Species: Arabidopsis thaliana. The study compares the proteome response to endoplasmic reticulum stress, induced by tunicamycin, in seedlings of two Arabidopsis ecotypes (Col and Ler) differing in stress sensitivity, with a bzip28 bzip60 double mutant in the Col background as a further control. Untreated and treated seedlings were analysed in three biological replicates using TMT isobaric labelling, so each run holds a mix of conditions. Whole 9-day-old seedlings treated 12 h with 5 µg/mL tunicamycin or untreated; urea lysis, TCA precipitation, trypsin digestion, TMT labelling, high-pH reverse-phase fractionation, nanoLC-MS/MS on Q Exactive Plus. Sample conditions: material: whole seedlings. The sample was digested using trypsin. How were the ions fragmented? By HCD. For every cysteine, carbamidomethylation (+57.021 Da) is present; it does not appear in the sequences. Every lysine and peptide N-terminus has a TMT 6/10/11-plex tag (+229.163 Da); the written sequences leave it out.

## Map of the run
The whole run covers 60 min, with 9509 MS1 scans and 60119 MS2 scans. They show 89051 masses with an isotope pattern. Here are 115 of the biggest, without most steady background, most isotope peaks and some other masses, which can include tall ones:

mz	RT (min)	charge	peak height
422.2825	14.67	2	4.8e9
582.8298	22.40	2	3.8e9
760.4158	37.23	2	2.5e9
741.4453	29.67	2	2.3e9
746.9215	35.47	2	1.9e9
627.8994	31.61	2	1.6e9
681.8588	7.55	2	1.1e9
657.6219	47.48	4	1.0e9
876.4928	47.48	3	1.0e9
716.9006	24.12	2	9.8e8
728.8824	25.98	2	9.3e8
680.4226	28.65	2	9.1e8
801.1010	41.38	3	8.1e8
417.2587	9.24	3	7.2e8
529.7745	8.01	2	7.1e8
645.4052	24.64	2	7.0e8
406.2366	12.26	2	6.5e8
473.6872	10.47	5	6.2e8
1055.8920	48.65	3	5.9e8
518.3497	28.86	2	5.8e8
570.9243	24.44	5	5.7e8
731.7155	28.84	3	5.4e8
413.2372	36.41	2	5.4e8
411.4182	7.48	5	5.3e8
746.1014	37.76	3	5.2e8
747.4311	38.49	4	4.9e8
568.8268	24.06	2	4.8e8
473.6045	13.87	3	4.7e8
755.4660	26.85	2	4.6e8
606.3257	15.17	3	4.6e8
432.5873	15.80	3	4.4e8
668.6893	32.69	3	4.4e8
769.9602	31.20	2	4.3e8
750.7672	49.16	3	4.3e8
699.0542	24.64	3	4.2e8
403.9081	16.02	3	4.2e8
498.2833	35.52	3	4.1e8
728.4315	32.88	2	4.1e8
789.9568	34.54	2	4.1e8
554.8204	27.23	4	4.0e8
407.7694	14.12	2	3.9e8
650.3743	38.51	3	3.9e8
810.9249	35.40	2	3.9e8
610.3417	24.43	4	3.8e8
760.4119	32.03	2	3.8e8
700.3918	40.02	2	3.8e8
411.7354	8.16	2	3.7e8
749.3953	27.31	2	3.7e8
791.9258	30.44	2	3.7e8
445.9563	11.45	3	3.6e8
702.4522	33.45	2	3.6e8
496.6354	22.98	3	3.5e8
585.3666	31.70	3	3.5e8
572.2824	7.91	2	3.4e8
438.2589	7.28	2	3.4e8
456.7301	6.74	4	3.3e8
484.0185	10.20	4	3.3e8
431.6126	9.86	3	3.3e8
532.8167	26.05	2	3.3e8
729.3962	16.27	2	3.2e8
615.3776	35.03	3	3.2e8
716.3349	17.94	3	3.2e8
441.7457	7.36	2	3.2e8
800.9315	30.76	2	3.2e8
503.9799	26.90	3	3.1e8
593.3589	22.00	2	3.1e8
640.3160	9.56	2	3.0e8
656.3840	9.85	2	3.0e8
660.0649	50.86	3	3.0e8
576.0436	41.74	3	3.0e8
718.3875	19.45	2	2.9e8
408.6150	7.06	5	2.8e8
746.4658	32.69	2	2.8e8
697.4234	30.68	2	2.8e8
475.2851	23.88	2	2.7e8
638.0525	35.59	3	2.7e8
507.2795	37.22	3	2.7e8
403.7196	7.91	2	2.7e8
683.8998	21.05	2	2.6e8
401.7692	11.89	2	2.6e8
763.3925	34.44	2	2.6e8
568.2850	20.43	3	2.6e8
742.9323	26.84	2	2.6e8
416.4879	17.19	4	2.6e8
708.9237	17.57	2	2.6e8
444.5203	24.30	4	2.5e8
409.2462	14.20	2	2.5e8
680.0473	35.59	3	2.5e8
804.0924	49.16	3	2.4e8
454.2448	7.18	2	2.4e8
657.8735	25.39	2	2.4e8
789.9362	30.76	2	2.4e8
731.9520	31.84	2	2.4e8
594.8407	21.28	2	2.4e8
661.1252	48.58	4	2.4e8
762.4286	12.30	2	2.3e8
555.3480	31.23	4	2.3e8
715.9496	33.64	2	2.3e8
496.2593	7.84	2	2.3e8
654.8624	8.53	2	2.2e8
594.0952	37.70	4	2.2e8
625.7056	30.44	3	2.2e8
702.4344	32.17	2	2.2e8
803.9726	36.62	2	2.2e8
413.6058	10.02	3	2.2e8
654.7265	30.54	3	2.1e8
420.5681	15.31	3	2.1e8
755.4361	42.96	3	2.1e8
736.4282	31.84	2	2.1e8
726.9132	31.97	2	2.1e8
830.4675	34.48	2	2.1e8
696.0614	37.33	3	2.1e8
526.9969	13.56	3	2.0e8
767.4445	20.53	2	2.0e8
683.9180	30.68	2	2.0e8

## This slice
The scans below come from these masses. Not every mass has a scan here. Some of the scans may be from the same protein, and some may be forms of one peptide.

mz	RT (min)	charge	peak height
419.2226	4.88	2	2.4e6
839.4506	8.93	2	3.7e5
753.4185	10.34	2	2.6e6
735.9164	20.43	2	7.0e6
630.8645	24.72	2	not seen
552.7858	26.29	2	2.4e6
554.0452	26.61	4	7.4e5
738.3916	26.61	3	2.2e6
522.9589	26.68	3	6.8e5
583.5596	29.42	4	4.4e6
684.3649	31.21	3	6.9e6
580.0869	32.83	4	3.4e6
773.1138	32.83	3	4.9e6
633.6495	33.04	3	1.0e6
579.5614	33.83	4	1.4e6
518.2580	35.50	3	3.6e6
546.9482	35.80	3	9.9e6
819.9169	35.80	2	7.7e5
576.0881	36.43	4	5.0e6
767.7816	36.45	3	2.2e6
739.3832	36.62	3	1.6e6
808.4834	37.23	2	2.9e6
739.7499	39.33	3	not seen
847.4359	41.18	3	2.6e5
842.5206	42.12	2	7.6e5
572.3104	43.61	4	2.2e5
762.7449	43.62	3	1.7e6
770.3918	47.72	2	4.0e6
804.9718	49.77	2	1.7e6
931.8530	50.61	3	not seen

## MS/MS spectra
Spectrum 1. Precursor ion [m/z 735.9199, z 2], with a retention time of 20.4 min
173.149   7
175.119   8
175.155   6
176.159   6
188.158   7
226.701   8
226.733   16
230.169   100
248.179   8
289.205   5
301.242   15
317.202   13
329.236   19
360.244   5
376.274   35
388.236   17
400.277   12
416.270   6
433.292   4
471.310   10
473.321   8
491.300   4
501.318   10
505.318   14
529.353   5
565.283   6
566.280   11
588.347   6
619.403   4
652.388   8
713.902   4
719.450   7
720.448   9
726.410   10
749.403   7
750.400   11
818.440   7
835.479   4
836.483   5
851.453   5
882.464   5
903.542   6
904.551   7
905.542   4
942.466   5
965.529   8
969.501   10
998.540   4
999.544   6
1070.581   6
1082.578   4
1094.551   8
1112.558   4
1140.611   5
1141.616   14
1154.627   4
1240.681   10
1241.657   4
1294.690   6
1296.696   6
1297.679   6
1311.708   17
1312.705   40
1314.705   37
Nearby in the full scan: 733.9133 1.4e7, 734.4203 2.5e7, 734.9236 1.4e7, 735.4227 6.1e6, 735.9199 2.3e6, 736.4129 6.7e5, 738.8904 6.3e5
Best hit: SAISTEFEK selected as M+1
Match confidence: very likely
Alternatives: -
Protein: Adenylyl cyclase (DL3860C, Q1JPP0)
Explained peaks:
230.169	cleaved tag
289.205	a1
317.202	b1
360.244	a2
376.274	y1
388.236	b2
473.321	a3
501.318	b3
505.318	y2
588.347	b4
652.388	y3
726.410	precursor-H2O++
818.440	b6
882.464	y5
965.529	b7
969.501	y6
1082.578	y7
1094.551	b8

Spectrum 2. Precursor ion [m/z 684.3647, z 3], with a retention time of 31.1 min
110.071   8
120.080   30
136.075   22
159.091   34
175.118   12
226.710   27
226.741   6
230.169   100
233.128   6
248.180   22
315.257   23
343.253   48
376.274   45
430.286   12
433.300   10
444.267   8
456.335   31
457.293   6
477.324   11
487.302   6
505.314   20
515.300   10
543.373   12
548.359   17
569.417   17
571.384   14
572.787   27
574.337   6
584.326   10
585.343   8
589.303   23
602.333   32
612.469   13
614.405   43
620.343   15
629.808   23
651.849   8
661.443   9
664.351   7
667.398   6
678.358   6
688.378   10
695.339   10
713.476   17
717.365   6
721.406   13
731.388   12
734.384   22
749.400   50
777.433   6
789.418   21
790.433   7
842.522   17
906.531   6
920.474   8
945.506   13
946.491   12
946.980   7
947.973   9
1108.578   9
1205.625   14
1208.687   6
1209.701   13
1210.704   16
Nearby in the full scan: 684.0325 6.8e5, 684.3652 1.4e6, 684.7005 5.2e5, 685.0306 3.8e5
Best hit: VDASFPPYGVTVGQATGR
Match confidence: very likely
Alternatives: -
Protein: Inactive GDSL esterase/lipase-like protein 25 (MVP1, Q7XA74)
Explained peaks:
120.080	F immonium
136.075	Y immonium
175.118	y1
230.169	cleaved tag
444.267	b2
487.302	a3
515.300	b3
574.337	a4
584.326	b4-H2O
589.303	y6
602.333	b4
651.849	y13++
678.358	precursor-H2O+++
688.378	y7
721.406	a5
731.388	b5-H2O
749.400	b5
789.418	y8
790.433	y8 iso1
945.506	y10
1108.578	y11
1205.625	y12

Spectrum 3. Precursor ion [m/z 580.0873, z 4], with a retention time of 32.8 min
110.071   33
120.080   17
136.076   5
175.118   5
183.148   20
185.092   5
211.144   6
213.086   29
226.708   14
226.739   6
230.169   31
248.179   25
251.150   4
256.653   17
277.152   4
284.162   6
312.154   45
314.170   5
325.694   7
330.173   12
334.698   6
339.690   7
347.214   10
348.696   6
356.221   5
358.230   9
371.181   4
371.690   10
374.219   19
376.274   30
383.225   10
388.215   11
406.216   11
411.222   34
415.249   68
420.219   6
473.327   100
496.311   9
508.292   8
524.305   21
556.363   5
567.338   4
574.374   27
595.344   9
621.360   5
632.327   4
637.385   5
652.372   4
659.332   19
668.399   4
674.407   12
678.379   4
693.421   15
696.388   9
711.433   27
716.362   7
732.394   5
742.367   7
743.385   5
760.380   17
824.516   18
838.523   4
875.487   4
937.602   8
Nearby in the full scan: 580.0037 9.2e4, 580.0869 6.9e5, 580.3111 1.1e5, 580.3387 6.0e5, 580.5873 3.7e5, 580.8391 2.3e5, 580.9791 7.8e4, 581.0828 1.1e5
Best hit: QGPM[Oxidation]TPLPDVVIIHTPK
Match confidence: near certain
Alternatives: -
Protein: Small ribosomal subunit protein uS3x (RPS3C, Q9FJA6)
Explained peaks:
110.071	H immonium
183.148	int PL-CO
185.092	int PD-CO
211.144	int PL
213.086	int PD
230.169	cleaved tag
251.150	int IH
312.154	int PDV
314.170	int DVV
347.214	y4-H2O++
356.221	y4++
358.230	b1
376.274	y1
411.222	int PDVV
415.249	b2
473.327	y2
524.305	int PDVVI
556.363	y3-H2O
574.374	y3
595.344	b4-CH4SO
621.360	int PLPDVV
637.385	int PDVVII
659.332	b4
674.407	y10++
693.421	y4-H2O
696.388	b5-CH4SO
711.433	y4
732.394	a5
742.367	b5-H2O
760.380	b5
824.516	y5
937.602	y6

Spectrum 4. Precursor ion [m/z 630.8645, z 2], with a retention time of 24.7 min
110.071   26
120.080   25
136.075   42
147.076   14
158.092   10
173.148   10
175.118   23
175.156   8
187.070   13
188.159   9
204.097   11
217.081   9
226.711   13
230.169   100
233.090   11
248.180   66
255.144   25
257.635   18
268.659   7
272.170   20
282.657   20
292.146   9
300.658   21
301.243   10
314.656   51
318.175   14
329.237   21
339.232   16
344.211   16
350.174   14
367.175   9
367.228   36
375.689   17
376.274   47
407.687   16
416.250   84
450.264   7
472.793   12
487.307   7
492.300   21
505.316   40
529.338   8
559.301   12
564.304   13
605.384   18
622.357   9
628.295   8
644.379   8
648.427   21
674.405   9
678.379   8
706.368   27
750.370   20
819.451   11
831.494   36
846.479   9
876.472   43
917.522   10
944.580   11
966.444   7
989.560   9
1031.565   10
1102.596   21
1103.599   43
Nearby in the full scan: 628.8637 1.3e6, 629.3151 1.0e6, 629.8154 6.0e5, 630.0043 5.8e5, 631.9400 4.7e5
Best hit: NAGSFIGIPR
Match confidence: near certain
Alternatives: -
Protein: F20P5.10 protein (F20P5.10, O04528)
Explained peaks:
120.080	F immonium
158.092	y1-NH3
175.118	y1
230.169	cleaved tag
255.144	y2-NH3
272.170	y2
344.211	b1
559.301	b4
678.379	a5
706.368	b5
819.451	b6
846.479	y8
876.472	b7
917.522	y9
989.560	b8

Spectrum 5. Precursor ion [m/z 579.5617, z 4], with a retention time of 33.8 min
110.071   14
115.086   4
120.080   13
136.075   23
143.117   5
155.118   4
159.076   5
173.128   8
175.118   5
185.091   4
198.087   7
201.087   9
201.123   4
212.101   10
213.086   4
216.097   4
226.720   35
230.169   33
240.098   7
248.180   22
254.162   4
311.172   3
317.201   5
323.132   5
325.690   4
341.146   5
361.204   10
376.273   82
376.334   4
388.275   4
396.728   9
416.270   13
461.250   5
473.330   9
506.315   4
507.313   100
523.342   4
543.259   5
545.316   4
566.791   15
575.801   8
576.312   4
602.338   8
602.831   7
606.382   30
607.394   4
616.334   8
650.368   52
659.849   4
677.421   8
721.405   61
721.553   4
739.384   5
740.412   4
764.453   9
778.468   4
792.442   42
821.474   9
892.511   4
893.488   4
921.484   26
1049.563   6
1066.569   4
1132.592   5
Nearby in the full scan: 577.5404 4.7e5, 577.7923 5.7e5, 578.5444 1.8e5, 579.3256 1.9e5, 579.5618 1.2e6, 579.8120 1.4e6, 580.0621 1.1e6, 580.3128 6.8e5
Best hit: SVYAAAEQTVSSAGSAVMK
Match confidence: near certain
Alternatives: -
Protein: Binding partner of ACD11 1 (BPA1, Q9LFD5)
Explained peaks:
136.075	Y immonium
159.076	int SA
173.128	int TV-CO
198.087	int SAG-H2O
201.087	int AE
201.123	int TV
216.097	int SAG
230.169	cleaved tag
254.162	y2++
317.201	b1
376.273	y1
388.275	a2
416.270	b2
507.313	y2
606.382	y3
607.394	y3 iso1
650.368	b4
677.421	y4
721.405	b5
764.453	y5
792.442	b6
821.474	y6
892.511	y7
893.488	a7
921.484	b7
1066.569	y9
1132.592	b9-H2O

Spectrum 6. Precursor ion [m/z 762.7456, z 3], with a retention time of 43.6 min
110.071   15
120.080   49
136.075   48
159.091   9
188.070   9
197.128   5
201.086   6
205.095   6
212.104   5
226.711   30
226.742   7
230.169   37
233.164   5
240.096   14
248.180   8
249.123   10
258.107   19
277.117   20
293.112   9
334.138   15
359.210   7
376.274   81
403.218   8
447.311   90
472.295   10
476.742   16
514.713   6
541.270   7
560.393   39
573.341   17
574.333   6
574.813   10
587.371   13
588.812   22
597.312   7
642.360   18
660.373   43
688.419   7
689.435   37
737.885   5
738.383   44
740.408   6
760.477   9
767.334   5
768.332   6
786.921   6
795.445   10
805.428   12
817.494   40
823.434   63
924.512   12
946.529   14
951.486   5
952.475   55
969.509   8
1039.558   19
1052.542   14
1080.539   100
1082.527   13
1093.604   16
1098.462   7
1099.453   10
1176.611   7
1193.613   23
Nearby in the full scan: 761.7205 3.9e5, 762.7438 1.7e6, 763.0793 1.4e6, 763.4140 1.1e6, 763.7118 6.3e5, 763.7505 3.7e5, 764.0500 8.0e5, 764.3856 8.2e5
Best hit: ELTSYEQIFEGAELAK
Match confidence: near certain
Alternatives: -
Protein: Vacuolar protein sorting-associated protein 53 A (VPS53, Q0WQF4)
Explained peaks:
120.080	F immonium
136.075	Y immonium
201.086	int AE
230.169	cleaved tag
240.096	int EQ-H2O
249.123	int FE-CO
258.107	int EQ
277.117	int FE
293.112	int YE
334.138	int FEG
359.210	b1
376.274	y1
447.311	y2
472.295	b2
560.393	y3
573.341	b3
642.360	b4-H2O
660.373	b4
689.435	y4
760.477	y5
795.445	a5
805.428	b5-H2O
817.494	y6
823.434	b5
946.529	y7
952.475	b6
1052.542	a7
1080.539	b7
1093.604	y8
1193.613	b8

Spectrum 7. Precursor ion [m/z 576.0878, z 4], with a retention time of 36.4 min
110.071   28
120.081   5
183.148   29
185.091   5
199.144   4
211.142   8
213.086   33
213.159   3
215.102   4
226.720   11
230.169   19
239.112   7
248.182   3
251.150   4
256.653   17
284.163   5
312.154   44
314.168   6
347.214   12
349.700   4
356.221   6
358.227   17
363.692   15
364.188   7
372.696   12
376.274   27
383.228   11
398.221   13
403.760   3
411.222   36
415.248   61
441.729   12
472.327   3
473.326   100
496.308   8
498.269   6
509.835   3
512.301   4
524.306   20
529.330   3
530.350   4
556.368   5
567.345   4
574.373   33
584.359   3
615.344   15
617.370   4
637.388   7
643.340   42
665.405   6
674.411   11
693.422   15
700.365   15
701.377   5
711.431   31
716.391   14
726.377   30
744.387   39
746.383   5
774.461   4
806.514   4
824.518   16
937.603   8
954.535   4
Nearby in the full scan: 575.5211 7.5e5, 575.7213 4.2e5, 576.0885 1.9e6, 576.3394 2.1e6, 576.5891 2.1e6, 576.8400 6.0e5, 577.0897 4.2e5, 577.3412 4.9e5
Against scan 3, the neutral mass is about 16.00 Da lighter. Recurring here: that scan's y1, y2, y3, y4, y4++, y5, y6 and y10++. Shifted by that mass: that scan's b4 to 643.340, b5 to 744.387.
Best hit: QGPMTPLPDVVIIHTPK
Match confidence: near certain
Alternatives: -
Protein: Small ribosomal subunit protein uS3x (RPS3C, Q9FJA6)
Explained peaks:
110.071	H immonium
183.148	int PL-CO
185.091	int PD-CO
199.144	int VV
211.142	int PL
213.086	int PD
213.159	int VI
215.102	int DV
230.169	cleaved tag
239.112	int HT
251.150	int IH
312.154	int PDV
314.168	int DVV
347.214	y4-H2O++
356.221	y4++
358.227	b1
376.274	y1
398.221	b2-NH3
403.760	y5-H2O++
411.222	int PDVV
415.248	b2
473.326	y2
509.835	y7-H2O++
512.301	b3
524.306	int PDVVI
556.368	y3-H2O
574.373	y3
615.344	a4
617.370	y9-NH3++
637.388	int PDVVII
643.340	b4
665.405	y10-H2O++
674.411	y10++
693.422	y4-H2O
711.431	y4
716.391	a5
726.377	b5-H2O
744.387	b5
824.518	y5
937.603	y6

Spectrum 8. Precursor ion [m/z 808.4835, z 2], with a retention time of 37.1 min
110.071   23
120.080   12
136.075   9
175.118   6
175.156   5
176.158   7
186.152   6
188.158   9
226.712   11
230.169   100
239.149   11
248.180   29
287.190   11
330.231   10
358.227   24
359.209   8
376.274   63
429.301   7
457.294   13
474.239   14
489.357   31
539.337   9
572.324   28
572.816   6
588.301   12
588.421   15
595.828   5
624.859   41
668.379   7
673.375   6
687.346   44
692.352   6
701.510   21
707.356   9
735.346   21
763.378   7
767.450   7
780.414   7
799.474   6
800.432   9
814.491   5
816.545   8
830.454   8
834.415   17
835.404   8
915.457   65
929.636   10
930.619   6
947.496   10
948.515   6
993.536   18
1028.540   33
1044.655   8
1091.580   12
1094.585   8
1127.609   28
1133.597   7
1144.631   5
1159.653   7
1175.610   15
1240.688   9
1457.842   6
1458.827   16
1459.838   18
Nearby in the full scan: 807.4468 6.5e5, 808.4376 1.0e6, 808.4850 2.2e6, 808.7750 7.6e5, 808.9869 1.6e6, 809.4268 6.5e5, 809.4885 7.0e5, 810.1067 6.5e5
Best hit: GAVDDLDLVIK
Match confidence: near certain
Alternatives: -
Protein: Serine decarboxylase (SDC, Q9MA74)
Explained peaks:
230.169	cleaved tag
287.190	b1
330.231	a2
358.227	b2
376.274	y1
429.301	a3
457.294	b3
489.357	y2
572.324	b4
588.421	y3
687.346	b5
701.510	y4
799.474	precursor-H2O++
800.432	b6
915.457	b7
1028.540	b8
1044.655	y7
1127.609	b9
1240.688	b10

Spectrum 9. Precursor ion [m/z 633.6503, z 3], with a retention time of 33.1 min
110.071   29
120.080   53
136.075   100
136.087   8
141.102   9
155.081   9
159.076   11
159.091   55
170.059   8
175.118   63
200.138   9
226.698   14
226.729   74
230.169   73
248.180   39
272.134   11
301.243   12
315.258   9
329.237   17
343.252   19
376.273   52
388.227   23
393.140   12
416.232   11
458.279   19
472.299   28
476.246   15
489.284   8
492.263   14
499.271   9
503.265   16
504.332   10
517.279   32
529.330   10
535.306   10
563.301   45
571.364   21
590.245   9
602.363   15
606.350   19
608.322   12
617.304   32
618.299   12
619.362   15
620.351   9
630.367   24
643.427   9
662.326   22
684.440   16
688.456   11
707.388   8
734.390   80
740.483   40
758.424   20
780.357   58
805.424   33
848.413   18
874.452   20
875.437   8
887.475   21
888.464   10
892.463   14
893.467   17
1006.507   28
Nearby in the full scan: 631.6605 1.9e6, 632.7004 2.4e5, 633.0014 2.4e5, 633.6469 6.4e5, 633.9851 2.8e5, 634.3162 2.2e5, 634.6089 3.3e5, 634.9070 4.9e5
Best hit: LEFDASNIYNDVNR
Match confidence: near certain
Alternatives: -
Protein: HAD-superfamily hydrolase, subfamily IG, 5'-nucleotidase (At2g23890, A0A178VR03)
Explained peaks:
120.080	F immonium
136.075	Y immonium
159.076	int AS
175.118	y1
230.169	cleaved tag
272.134	y2-NH3
315.258	a1
343.252	b1
388.227	y3
393.140	int YND
472.299	b2
503.265	y4
617.304	y5
618.299	y5 iso1
619.362	b3
734.390	b4
780.357	y6
805.424	b5
874.452	b6-H2O
875.437	y7-H2O
892.463	b6
893.467	y7
1006.507	b7

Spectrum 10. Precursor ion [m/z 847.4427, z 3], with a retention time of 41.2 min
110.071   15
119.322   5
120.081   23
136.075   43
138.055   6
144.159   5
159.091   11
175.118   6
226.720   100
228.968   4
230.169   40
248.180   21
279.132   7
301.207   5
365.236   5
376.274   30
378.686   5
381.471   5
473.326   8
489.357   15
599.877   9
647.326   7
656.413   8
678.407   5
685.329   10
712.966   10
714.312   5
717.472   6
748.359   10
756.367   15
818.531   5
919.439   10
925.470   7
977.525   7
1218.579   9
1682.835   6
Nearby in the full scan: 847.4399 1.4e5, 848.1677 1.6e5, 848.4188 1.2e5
Best hit: DGPGEAYLADIYNNTEVLK
Match confidence: very likely
Alternatives: -
Protein: Methylthioribose kinase (MTK, Q9C6D2)
Explained peaks:
136.075	Y immonium
230.169	cleaved tag
376.274	y1
489.357	y2
685.329	b5
717.472	y4
756.367	b6
818.531	y5
919.439	b7
1218.579	b10

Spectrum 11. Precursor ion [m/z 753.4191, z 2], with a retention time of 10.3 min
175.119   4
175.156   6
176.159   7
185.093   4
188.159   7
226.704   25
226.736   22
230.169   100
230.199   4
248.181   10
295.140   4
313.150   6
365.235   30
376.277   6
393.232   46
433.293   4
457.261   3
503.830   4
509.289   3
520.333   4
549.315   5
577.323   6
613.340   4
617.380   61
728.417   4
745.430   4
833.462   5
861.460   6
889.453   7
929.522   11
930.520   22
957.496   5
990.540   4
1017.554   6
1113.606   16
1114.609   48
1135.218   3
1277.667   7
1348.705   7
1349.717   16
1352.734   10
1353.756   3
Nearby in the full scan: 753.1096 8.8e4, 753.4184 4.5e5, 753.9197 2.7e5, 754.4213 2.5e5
Best hit: YPSPSQPSGK
Match confidence: near certain
Alternatives: -
Protein: Beta-adaptin-like protein A (BETAA-AD, Q9LDK9)
Explained peaks:
230.169	cleaved tag
295.140	int PSQ-H2O
313.150	int PSQ
365.235	a1
376.277	y1
393.232	b1
433.293	y2
520.333	y3
549.315	a3
577.323	b3
617.380	y4
728.417	y5-NH3
745.430	y5
861.460	a6
889.453	b6
929.522	y7
1113.606	y9

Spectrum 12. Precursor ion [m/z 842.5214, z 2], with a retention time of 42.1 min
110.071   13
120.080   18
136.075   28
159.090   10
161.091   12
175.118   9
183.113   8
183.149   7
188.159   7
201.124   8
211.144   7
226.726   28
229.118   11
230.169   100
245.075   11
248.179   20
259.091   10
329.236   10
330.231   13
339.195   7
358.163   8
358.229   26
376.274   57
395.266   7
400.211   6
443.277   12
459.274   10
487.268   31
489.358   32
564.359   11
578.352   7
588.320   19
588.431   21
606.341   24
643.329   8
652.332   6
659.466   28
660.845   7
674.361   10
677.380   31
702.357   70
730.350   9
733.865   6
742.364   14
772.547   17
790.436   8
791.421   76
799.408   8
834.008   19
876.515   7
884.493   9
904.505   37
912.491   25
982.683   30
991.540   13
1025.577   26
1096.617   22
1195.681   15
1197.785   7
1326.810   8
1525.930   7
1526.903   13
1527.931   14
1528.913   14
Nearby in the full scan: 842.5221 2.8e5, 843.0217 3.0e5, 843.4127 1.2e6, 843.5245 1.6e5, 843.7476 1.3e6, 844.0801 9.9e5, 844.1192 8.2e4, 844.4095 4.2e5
Best hit: QETNPLLAVLK
Match confidence: near certain
Alternatives: -
Protein: very-long-chain 3-oxoacyl-CoA synthase (AT9943_LOCUS13404, A0A7G2ES50)
Explained peaks:
183.149	int PL-CO
211.144	int PL
230.169	cleaved tag
330.231	a1
358.229	b1
376.274	y1
395.266	int PLLA
459.274	a2
487.268	b2
489.358	y2
588.320	b3
588.431	y3
659.466	y4
674.361	a4
702.357	b4
772.547	y5
799.408	b5
834.008	precursor-NH3++
884.493	a6
912.491	b6
982.683	y7
1025.577	b7
1096.617	b8
1195.681	b9
1197.785	y9
1326.810	y10
Probable co-eluting peptide: VNYANISTNNYALDEVEEVAA (3+, m/z 843.41): y2 161.091, b2 443.277, b3 606.341, b4 677.380, b5 791.421, b6 904.505, b7 991.540

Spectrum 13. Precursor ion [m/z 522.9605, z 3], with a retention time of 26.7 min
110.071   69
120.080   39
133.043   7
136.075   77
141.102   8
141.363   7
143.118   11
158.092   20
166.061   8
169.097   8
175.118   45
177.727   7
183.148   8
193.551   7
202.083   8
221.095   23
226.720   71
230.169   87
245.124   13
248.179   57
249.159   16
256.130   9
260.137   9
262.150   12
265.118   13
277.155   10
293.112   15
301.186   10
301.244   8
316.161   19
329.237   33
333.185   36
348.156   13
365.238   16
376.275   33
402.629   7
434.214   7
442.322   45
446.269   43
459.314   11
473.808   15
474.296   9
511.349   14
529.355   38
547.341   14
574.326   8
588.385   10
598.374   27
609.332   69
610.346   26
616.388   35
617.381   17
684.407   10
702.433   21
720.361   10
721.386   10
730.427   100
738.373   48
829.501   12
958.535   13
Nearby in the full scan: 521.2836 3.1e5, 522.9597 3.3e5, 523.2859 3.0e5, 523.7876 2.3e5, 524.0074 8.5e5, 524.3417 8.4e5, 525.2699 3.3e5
Best hit: VLSSNVEYLASR
Match confidence: near certain
Alternatives: -
Protein: Serine decarboxylase (SDC, Q9MA74)
Explained peaks:
136.075	Y immonium
158.092	y1-NH3
175.118	y1
202.083	int SN
230.169	cleaved tag
245.124	y2-NH3
249.159	int YL-CO
262.150	y2
265.118	int EY-CO
277.155	int YL
293.112	int EY
301.244	a1
316.161	y3-NH3
329.237	b1
333.185	y3
442.322	b2
446.269	y4
511.349	b3-H2O
529.355	b3
588.385	a4
598.374	b4-H2O
609.332	y5
610.346	y5 iso1
616.388	b4
617.381	b4 iso1
702.433	a5
720.361	y6-H2O
730.427	b5
738.373	y6
829.501	b6
958.535	b7

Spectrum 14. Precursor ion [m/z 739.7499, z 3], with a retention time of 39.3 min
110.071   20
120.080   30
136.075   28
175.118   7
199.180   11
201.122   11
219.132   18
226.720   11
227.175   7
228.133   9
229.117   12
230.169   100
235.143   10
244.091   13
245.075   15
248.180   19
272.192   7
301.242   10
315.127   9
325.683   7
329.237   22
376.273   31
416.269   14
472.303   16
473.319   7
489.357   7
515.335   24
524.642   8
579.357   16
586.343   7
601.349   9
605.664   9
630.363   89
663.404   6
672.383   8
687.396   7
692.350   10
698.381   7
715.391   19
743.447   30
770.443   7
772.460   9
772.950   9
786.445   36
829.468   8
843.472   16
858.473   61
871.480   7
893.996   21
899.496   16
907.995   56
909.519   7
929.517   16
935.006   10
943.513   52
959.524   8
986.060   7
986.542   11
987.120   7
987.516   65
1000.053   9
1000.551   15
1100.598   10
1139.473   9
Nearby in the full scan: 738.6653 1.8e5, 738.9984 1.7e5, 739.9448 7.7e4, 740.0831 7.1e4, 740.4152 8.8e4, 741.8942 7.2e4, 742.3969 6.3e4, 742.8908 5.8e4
Best hit: VSVDLDELNKNEALLS
Match confidence: near certain
Alternatives: -
Protein: Adenylyl cyclase (DL3860C, Q1JPP0)
Explained peaks:
199.180	int LL-CO
201.122	y2-H2O
219.132	y2
227.175	int LL
228.133	int LN
229.117	int DL
230.169	cleaved tag
244.091	int NE
245.075	int DE
301.242	a1
315.127	int NEA
329.237	b1
416.269	b2
472.303	int NK
515.335	b3
586.343	int NKN
601.349	int KNE
630.363	b4
672.383	int KNEA
715.391	int NKNE
743.447	b5
786.445	b10++
843.472	b11++
858.473	b6
907.995	b12++
935.006	b13-NH3++
943.513	b13++
959.524	a7
987.516	b7
1000.053	b14++
1000.551	b14++ iso1
1100.598	b8

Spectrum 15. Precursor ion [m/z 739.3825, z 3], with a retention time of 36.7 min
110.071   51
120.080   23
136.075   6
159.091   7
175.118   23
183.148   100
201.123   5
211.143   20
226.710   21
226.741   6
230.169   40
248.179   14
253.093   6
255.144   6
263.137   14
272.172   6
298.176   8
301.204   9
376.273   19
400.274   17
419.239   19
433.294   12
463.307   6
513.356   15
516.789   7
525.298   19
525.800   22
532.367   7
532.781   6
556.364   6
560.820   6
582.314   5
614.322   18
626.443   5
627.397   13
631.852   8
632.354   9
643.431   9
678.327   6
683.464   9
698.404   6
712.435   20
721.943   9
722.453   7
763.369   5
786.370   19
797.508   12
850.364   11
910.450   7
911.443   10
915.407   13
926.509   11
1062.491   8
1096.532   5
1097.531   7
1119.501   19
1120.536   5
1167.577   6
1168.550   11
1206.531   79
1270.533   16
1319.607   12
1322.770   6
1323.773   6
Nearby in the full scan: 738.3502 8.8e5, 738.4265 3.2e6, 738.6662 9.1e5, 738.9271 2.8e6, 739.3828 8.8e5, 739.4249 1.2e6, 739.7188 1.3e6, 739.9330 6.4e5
Best hit: AVILGNHDAWFTQDFPR
Match confidence: near certain
Alternatives: -
Protein: Calcineurin-like metallo-phosphoesterase superfamily protein (MCK7.7, F4KDK1)
Explained peaks:
110.071	H immonium
120.080	F immonium
159.091	W immonium
175.118	y1
230.169	cleaved tag
255.144	y2-NH3
272.172	y2
301.204	b1
400.274	b2
419.239	y3
513.356	b3
516.789	b8-NH3++
525.298	b8++
525.800	b8++ iso1
560.820	b9++
626.443	b4
683.464	b5
763.369	y6
797.508	b6
910.450	y7
1096.532	y8
1097.531	y8 iso1
1167.577	y9

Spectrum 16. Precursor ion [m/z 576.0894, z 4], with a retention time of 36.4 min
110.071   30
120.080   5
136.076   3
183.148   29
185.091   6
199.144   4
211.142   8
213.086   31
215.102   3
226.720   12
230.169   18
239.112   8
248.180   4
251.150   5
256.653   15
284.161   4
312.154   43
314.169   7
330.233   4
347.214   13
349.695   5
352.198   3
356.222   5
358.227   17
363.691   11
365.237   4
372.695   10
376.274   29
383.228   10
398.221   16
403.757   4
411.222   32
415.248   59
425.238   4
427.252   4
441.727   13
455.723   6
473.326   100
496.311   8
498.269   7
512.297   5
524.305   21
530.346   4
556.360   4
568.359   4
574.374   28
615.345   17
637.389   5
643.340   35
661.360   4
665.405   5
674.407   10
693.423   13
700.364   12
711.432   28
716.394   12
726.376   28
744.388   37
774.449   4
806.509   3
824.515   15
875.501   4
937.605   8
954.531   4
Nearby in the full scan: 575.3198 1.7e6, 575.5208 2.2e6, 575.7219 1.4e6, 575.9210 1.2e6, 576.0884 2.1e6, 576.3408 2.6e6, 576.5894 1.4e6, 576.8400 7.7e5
The same precursor as scan 7 and at about the same time. Shared peaks include that scan's y1, y2, y3, y4, y4++, y5, y6 and y10++.
Best hit: QGPMTPLPDVVIIHTPK
Match confidence: near certain
Alternatives: -
Protein: Small ribosomal subunit protein uS3x (RPS3C, Q9FJA6)
Explained peaks:
110.071	H immonium
183.148	int PL-CO
185.091	int PD-CO
199.144	int VV
211.142	int PL
213.086	int PD
215.102	int DV
230.169	cleaved tag
239.112	int HT
251.150	int IH
312.154	int PDV
314.169	int DVV
330.233	a1
347.214	y4-H2O++
352.198	int IHT
356.222	y4++
358.227	b1
376.274	y1
398.221	b2-NH3
403.757	y5-H2O++
411.222	int PDVV
415.248	b2
425.238	int LPDV
427.252	int DVVI
473.326	y2
512.297	b3
524.305	int PDVVI
556.360	y3-H2O
574.374	y3
615.345	a4
637.389	int PDVVII
643.340	b4
665.405	y10-H2O++
674.407	y10++
693.423	y4-H2O
711.432	y4
716.394	a5
726.376	b5-H2O
744.388	b5
806.509	y5-H2O
824.515	y5
937.605	y6
954.531	b7

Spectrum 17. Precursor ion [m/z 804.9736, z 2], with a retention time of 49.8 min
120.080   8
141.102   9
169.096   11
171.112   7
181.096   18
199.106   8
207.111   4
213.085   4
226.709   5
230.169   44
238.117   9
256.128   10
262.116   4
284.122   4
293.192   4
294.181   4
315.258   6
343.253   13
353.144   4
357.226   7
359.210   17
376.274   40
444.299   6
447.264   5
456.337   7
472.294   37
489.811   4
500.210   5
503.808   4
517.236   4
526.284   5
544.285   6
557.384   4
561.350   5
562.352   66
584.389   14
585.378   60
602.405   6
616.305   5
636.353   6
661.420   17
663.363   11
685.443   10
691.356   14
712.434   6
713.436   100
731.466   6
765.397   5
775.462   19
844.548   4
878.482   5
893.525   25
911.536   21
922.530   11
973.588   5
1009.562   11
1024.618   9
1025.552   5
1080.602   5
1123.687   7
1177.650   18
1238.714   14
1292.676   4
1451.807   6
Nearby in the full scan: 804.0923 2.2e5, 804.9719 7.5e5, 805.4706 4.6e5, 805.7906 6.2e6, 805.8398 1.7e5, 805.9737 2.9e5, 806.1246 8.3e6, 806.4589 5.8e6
Best hit: LLQFLEMEK
Match confidence: near certain
Alternatives: -
Protein: Beta-adaptin-like protein A (BETAA-AD, Q9LDK9)
Explained peaks:
120.080	F immonium
230.169	cleaved tag
315.258	a1
343.253	b1
376.274	y1
456.337	b2
584.389	b3
636.353	y3
731.466	b4
765.397	y4
844.548	b5
878.482	y5
973.588	b6
1025.552	y6
Probable co-eluting peptide: EIIQPTIVDPASFNVWK (3+, m/z 805.79): b2 472.294, y2 562.352, b3 585.378, y3 661.420, b4 713.436, y4 775.462, b6 911.536, y5 922.530, y6 1009.562, b7 1024.618, y7 1080.602, b8 1123.687, y8 1177.650, b9 1238.714, y9 1292.676

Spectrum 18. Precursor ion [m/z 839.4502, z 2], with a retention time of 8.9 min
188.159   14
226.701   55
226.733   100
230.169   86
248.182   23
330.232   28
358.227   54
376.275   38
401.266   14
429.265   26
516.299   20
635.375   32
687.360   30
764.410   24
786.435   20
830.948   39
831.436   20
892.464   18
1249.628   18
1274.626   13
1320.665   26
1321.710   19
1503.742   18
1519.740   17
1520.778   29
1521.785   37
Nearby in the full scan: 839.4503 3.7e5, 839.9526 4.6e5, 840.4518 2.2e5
Best hit: QASGNVQECVK
Match confidence: near certain
Alternatives: -
Protein: Inactive GDSL esterase/lipase-like protein 25 (MVP1, Q7XA74)
Explained peaks:
230.169	cleaved tag
330.232	a1
358.227	b1
376.275	y1
401.266	a2
429.265	b2
516.299	b3
635.375	y3
687.360	b5
764.410	y4
786.435	b6
830.948	precursor-NH3++
831.436	precursor-NH3++ iso1
892.464	y5
1249.628	y9
1320.665	y10

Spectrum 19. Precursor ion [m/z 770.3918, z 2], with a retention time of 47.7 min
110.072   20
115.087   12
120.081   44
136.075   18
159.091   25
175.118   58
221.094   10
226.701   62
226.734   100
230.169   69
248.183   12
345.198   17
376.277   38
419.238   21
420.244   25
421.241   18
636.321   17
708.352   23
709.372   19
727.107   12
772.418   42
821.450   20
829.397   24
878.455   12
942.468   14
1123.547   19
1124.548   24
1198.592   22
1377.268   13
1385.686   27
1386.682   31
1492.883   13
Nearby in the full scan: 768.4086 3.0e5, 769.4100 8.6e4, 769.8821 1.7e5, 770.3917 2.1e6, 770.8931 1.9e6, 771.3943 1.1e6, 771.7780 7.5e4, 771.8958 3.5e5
Best hit: no reliable match

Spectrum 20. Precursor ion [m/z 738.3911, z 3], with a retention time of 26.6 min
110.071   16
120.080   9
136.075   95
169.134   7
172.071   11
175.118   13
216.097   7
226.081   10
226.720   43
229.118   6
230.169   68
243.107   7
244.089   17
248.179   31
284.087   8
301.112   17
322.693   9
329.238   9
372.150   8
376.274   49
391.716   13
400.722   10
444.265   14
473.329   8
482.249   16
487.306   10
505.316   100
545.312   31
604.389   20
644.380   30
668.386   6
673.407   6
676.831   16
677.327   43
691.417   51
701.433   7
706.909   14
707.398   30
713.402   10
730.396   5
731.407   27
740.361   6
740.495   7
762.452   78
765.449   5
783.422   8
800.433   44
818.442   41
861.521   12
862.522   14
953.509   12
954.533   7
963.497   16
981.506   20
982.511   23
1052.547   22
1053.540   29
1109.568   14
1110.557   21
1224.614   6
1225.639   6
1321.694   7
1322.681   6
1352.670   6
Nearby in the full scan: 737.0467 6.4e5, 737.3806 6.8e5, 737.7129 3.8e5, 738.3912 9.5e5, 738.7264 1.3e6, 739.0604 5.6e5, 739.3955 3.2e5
Best hit: VDTVSSYAGNEVASVEK
Match confidence: near certain
Alternatives: -
Protein: very-long-chain 3-oxoacyl-CoA synthase (AT9943_LOCUS13404, A0A7G2ES50)
Explained peaks:
136.075	Y immonium
172.071	int GN
216.097	int NE-CO
226.081	int NE-H2O
229.118	int EV
230.169	cleaved tag
243.107	int AGN
244.089	int NE
301.112	int GNE
329.238	b1
372.150	int AGNE
376.274	y1
444.265	b2
487.306	y2-H2O
505.316	y2
545.312	b3
604.389	y3
644.380	b4
673.407	y4-H2O
691.417	y4
713.402	b5-H2O
731.407	b5
762.452	y5
800.433	b6-H2O
818.442	b6
861.521	y6
953.509	a7
963.497	b7-H2O
981.506	b7
982.511	b7 iso1
1052.547	b8
1053.540	b8 iso1
1109.568	b9

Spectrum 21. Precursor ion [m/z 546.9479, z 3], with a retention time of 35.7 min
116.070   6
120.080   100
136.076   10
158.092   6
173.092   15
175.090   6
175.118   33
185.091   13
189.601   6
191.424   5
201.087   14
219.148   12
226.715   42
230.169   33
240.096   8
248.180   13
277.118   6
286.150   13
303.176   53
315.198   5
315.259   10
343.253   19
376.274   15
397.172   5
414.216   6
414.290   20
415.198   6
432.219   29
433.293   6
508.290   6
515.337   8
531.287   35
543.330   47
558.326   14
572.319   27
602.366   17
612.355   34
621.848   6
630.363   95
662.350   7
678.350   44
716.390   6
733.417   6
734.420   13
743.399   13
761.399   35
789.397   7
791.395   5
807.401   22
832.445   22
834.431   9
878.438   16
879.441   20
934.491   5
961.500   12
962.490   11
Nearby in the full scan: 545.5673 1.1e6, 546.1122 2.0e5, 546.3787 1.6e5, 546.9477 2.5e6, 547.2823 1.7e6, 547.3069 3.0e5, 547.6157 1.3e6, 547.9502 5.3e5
Best hit: LAESMAEFVEQR
Match confidence: near certain
Alternatives: -
Protein: Probable dolichyl-diphosphooligosaccharide--protein glycosyltransferase subunit 3B (OST3B, Q9SYB5)
Explained peaks:
120.080	F immonium
158.092	y1-NH3
173.092	int AE-CO
175.118	y1
201.087	int AE
230.169	cleaved tag
277.118	int EF
286.150	y2-NH3
303.176	y2
315.259	a1
343.253	b1
414.216	y3-H2O
414.290	b2
415.198	y3-NH3
432.219	y3
515.337	a3
531.287	y4
543.330	b3
602.366	a4
612.355	b4-H2O
630.363	b4
678.350	y5
733.417	a5
743.399	b5-H2O
761.399	b5
789.397	y6-H2O
807.401	y6
832.445	b6
878.438	y7
961.500	b7
962.490	b7 iso1

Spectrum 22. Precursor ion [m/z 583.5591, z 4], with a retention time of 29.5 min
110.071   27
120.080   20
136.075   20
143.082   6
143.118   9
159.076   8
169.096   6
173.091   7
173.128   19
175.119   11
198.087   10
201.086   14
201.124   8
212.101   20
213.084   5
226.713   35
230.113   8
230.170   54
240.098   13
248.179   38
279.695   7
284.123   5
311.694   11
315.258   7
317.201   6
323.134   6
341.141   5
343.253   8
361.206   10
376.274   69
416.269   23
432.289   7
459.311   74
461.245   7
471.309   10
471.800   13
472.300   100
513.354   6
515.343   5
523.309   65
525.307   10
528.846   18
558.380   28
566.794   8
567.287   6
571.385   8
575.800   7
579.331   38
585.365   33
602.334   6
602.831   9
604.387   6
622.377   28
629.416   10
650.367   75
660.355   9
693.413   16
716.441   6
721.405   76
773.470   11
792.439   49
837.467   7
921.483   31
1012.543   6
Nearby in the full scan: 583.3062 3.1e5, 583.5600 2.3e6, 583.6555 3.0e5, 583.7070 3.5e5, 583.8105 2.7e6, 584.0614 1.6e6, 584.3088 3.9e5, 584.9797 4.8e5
Against scan 5, this peptide measures about 15.99 Da heavier. The peaks in common include scan 5's b1, b2, b4, b5, b6, b7 and y1. Shifted by that mass: scan 5's y2 to 523.309, y3 to 622.377, y4 to 693.413, y6 to 837.467.
Best hit: SVYAAAEQTVSSAGSAVM[Oxidation]K
Match confidence: near certain
Alternatives: -
Protein: Binding partner of ACD11 1 (BPA1, Q9LFD5)
Explained peaks:
136.075	Y immonium
230.170	cleaved tag
279.695	y3-CH4SO++
311.694	y3++
317.201	b1
376.274	y1
416.269	b2
459.311	y2-CH4SO
523.309	y2
558.380	y3-CH4SO
579.331	b3
622.377	y3
629.416	y4-CH4SO
650.367	b4
693.413	y4
716.441	y5-CH4SO
721.405	b5
773.470	y6-CH4SO
792.439	b6
837.467	y6
921.483	b7

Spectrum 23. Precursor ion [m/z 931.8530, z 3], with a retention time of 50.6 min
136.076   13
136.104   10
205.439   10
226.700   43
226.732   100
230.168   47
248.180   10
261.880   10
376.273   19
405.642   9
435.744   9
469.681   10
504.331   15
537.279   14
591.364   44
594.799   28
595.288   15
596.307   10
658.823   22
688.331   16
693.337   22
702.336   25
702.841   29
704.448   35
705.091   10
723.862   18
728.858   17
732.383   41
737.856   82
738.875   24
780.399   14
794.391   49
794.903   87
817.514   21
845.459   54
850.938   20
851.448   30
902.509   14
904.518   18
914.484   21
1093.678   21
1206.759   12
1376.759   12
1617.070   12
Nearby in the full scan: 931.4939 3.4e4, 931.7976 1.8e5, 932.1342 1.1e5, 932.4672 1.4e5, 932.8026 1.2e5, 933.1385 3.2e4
Best hit: GRPAFEADDQSALIYLLLSQK
Match confidence: near certain
Alternatives: -
Protein: Probable xyloglucan 6-xylosyltransferase 3 (XXT3, Q9LF80) (or a close relative)
Explained peaks:
136.076	Y immonium
230.168	cleaved tag
376.273	y1
504.331	y2
537.279	b8++
591.364	y3
594.799	b9++
658.823	b10++
693.337	b11-H2O++
702.336	b11++
702.841	b11++ iso1
704.448	y4
728.858	b12-H2O++
737.856	b12++
794.391	b13++
794.903	b13++ iso1
850.938	b14++
851.448	b14++ iso1
1093.678	y7
1206.759	y8

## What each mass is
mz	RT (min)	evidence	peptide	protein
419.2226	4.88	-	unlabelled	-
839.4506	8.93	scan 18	QASGNVQECVK	MVP1
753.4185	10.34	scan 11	YPSPSQPSGK	BETAA-AD
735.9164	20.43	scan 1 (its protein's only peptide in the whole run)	SAISTEFEK selected as M+1	Adenylyl cyclase (Q1JPP0) (rests on one peptide)
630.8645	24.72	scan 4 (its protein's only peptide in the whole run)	NAGSFIGIPR	F20P5.10 (rests on one peptide)
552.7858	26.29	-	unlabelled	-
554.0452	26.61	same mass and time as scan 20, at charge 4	VDTVSSYAGNEVASVEK	very-long-chain 3-oxoacyl-CoA synthase (A0A7G2ES50)
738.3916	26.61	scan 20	VDTVSSYAGNEVASVEK	very-long-chain 3-oxoacyl-CoA synthase (A0A7G2ES50)
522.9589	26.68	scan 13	VLSSNVEYLASR	SDC
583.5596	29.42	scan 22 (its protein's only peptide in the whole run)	SVYAAAEQTVSSAGSAVM[Oxidation]K	BPA1 (rests on one peptide)
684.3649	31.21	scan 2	VDASFPPYGVTVGQATGR	MVP1
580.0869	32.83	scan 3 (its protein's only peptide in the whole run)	QGPM[Oxidation]TPLPDVVIIHTPK	RPS3C (rests on one peptide)
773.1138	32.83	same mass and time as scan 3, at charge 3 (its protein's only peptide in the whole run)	QGPM[Oxidation]TPLPDVVIIHTPK	RPS3C (rests on one peptide)
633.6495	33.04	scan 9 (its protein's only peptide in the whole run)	LEFDASNIYNDVNR	HAD-superfamily hydrolase, subfamily IG, 5'-nucleotidase (A0A178VR03) (rests on one peptide)
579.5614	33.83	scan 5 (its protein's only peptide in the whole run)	SVYAAAEQTVSSAGSAVMK	BPA1 (rests on one peptide)
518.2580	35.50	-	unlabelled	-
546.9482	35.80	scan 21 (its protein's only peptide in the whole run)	LAESMAEFVEQR	OST3B (rests on one peptide)
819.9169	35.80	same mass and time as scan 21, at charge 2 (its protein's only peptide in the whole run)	LAESMAEFVEQR	OST3B (rests on one peptide)
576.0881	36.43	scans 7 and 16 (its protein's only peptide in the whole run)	QGPMTPLPDVVIIHTPK	RPS3C (rests on one peptide)
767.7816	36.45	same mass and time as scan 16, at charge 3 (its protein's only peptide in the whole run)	QGPMTPLPDVVIIHTPK	RPS3C (rests on one peptide)
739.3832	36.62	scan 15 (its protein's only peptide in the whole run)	AVILGNHDAWFTQDFPR	MCK7.7 (rests on one peptide)
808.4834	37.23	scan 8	GAVDDLDLVIK	SDC
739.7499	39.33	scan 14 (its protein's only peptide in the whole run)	VSVDLDELNKNEALLS	Adenylyl cyclase (Q1JPP0) (rests on one peptide)
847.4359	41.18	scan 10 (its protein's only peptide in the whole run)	DGPGEAYLADIYNNTEVLK	MTK (rests on one peptide)
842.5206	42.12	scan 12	QETNPLLAVLK	very-long-chain 3-oxoacyl-CoA synthase (A0A7G2ES50)
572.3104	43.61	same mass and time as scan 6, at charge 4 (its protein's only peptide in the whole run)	ELTSYEQIFEGAELAK	VPS53 (rests on one peptide)
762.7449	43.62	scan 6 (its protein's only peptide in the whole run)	ELTSYEQIFEGAELAK	VPS53 (rests on one peptide)
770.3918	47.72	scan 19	unlabelled	-
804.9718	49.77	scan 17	LLQFLEMEK	BETAA-AD
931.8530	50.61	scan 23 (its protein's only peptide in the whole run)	GRPAFEADDQSALIYLLLSQK	XXT3 (or a close relative) (rests on one peptide)

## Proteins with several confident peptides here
- Scans 1 and 14: 2 peptides of Adenylyl cyclase (DL3860C, Q1JPP0). These scans cover residues 324-332 and 375-390 of its 390 residues.
- Scans 2 and 18: 2 peptides of Inactive GDSL esterase/lipase-like protein 25 (MVP1, Q7XA74). These scans cover residues 74-91 and 234-244 of its 417 residues.
- Scans 8 and 13: 2 peptides of Serine decarboxylase (SDC, Q9MA74). These scans cover residues 255-265 and 334-345 of its 482 residues.
- Scans 11 and 17: 2 peptides of Beta-adaptin-like protein A (BETAA-AD, Q9LDK9). These scans cover residues 10-19 and 414-422 of its 841 residues.
- Scans 12 and 20: 2 peptides of very-long-chain 3-oxoacyl-CoA synthase (AT9943_LOCUS13404, A0A7G2ES50). These scans cover residues 419-435 and 477-487 of its 866 residues.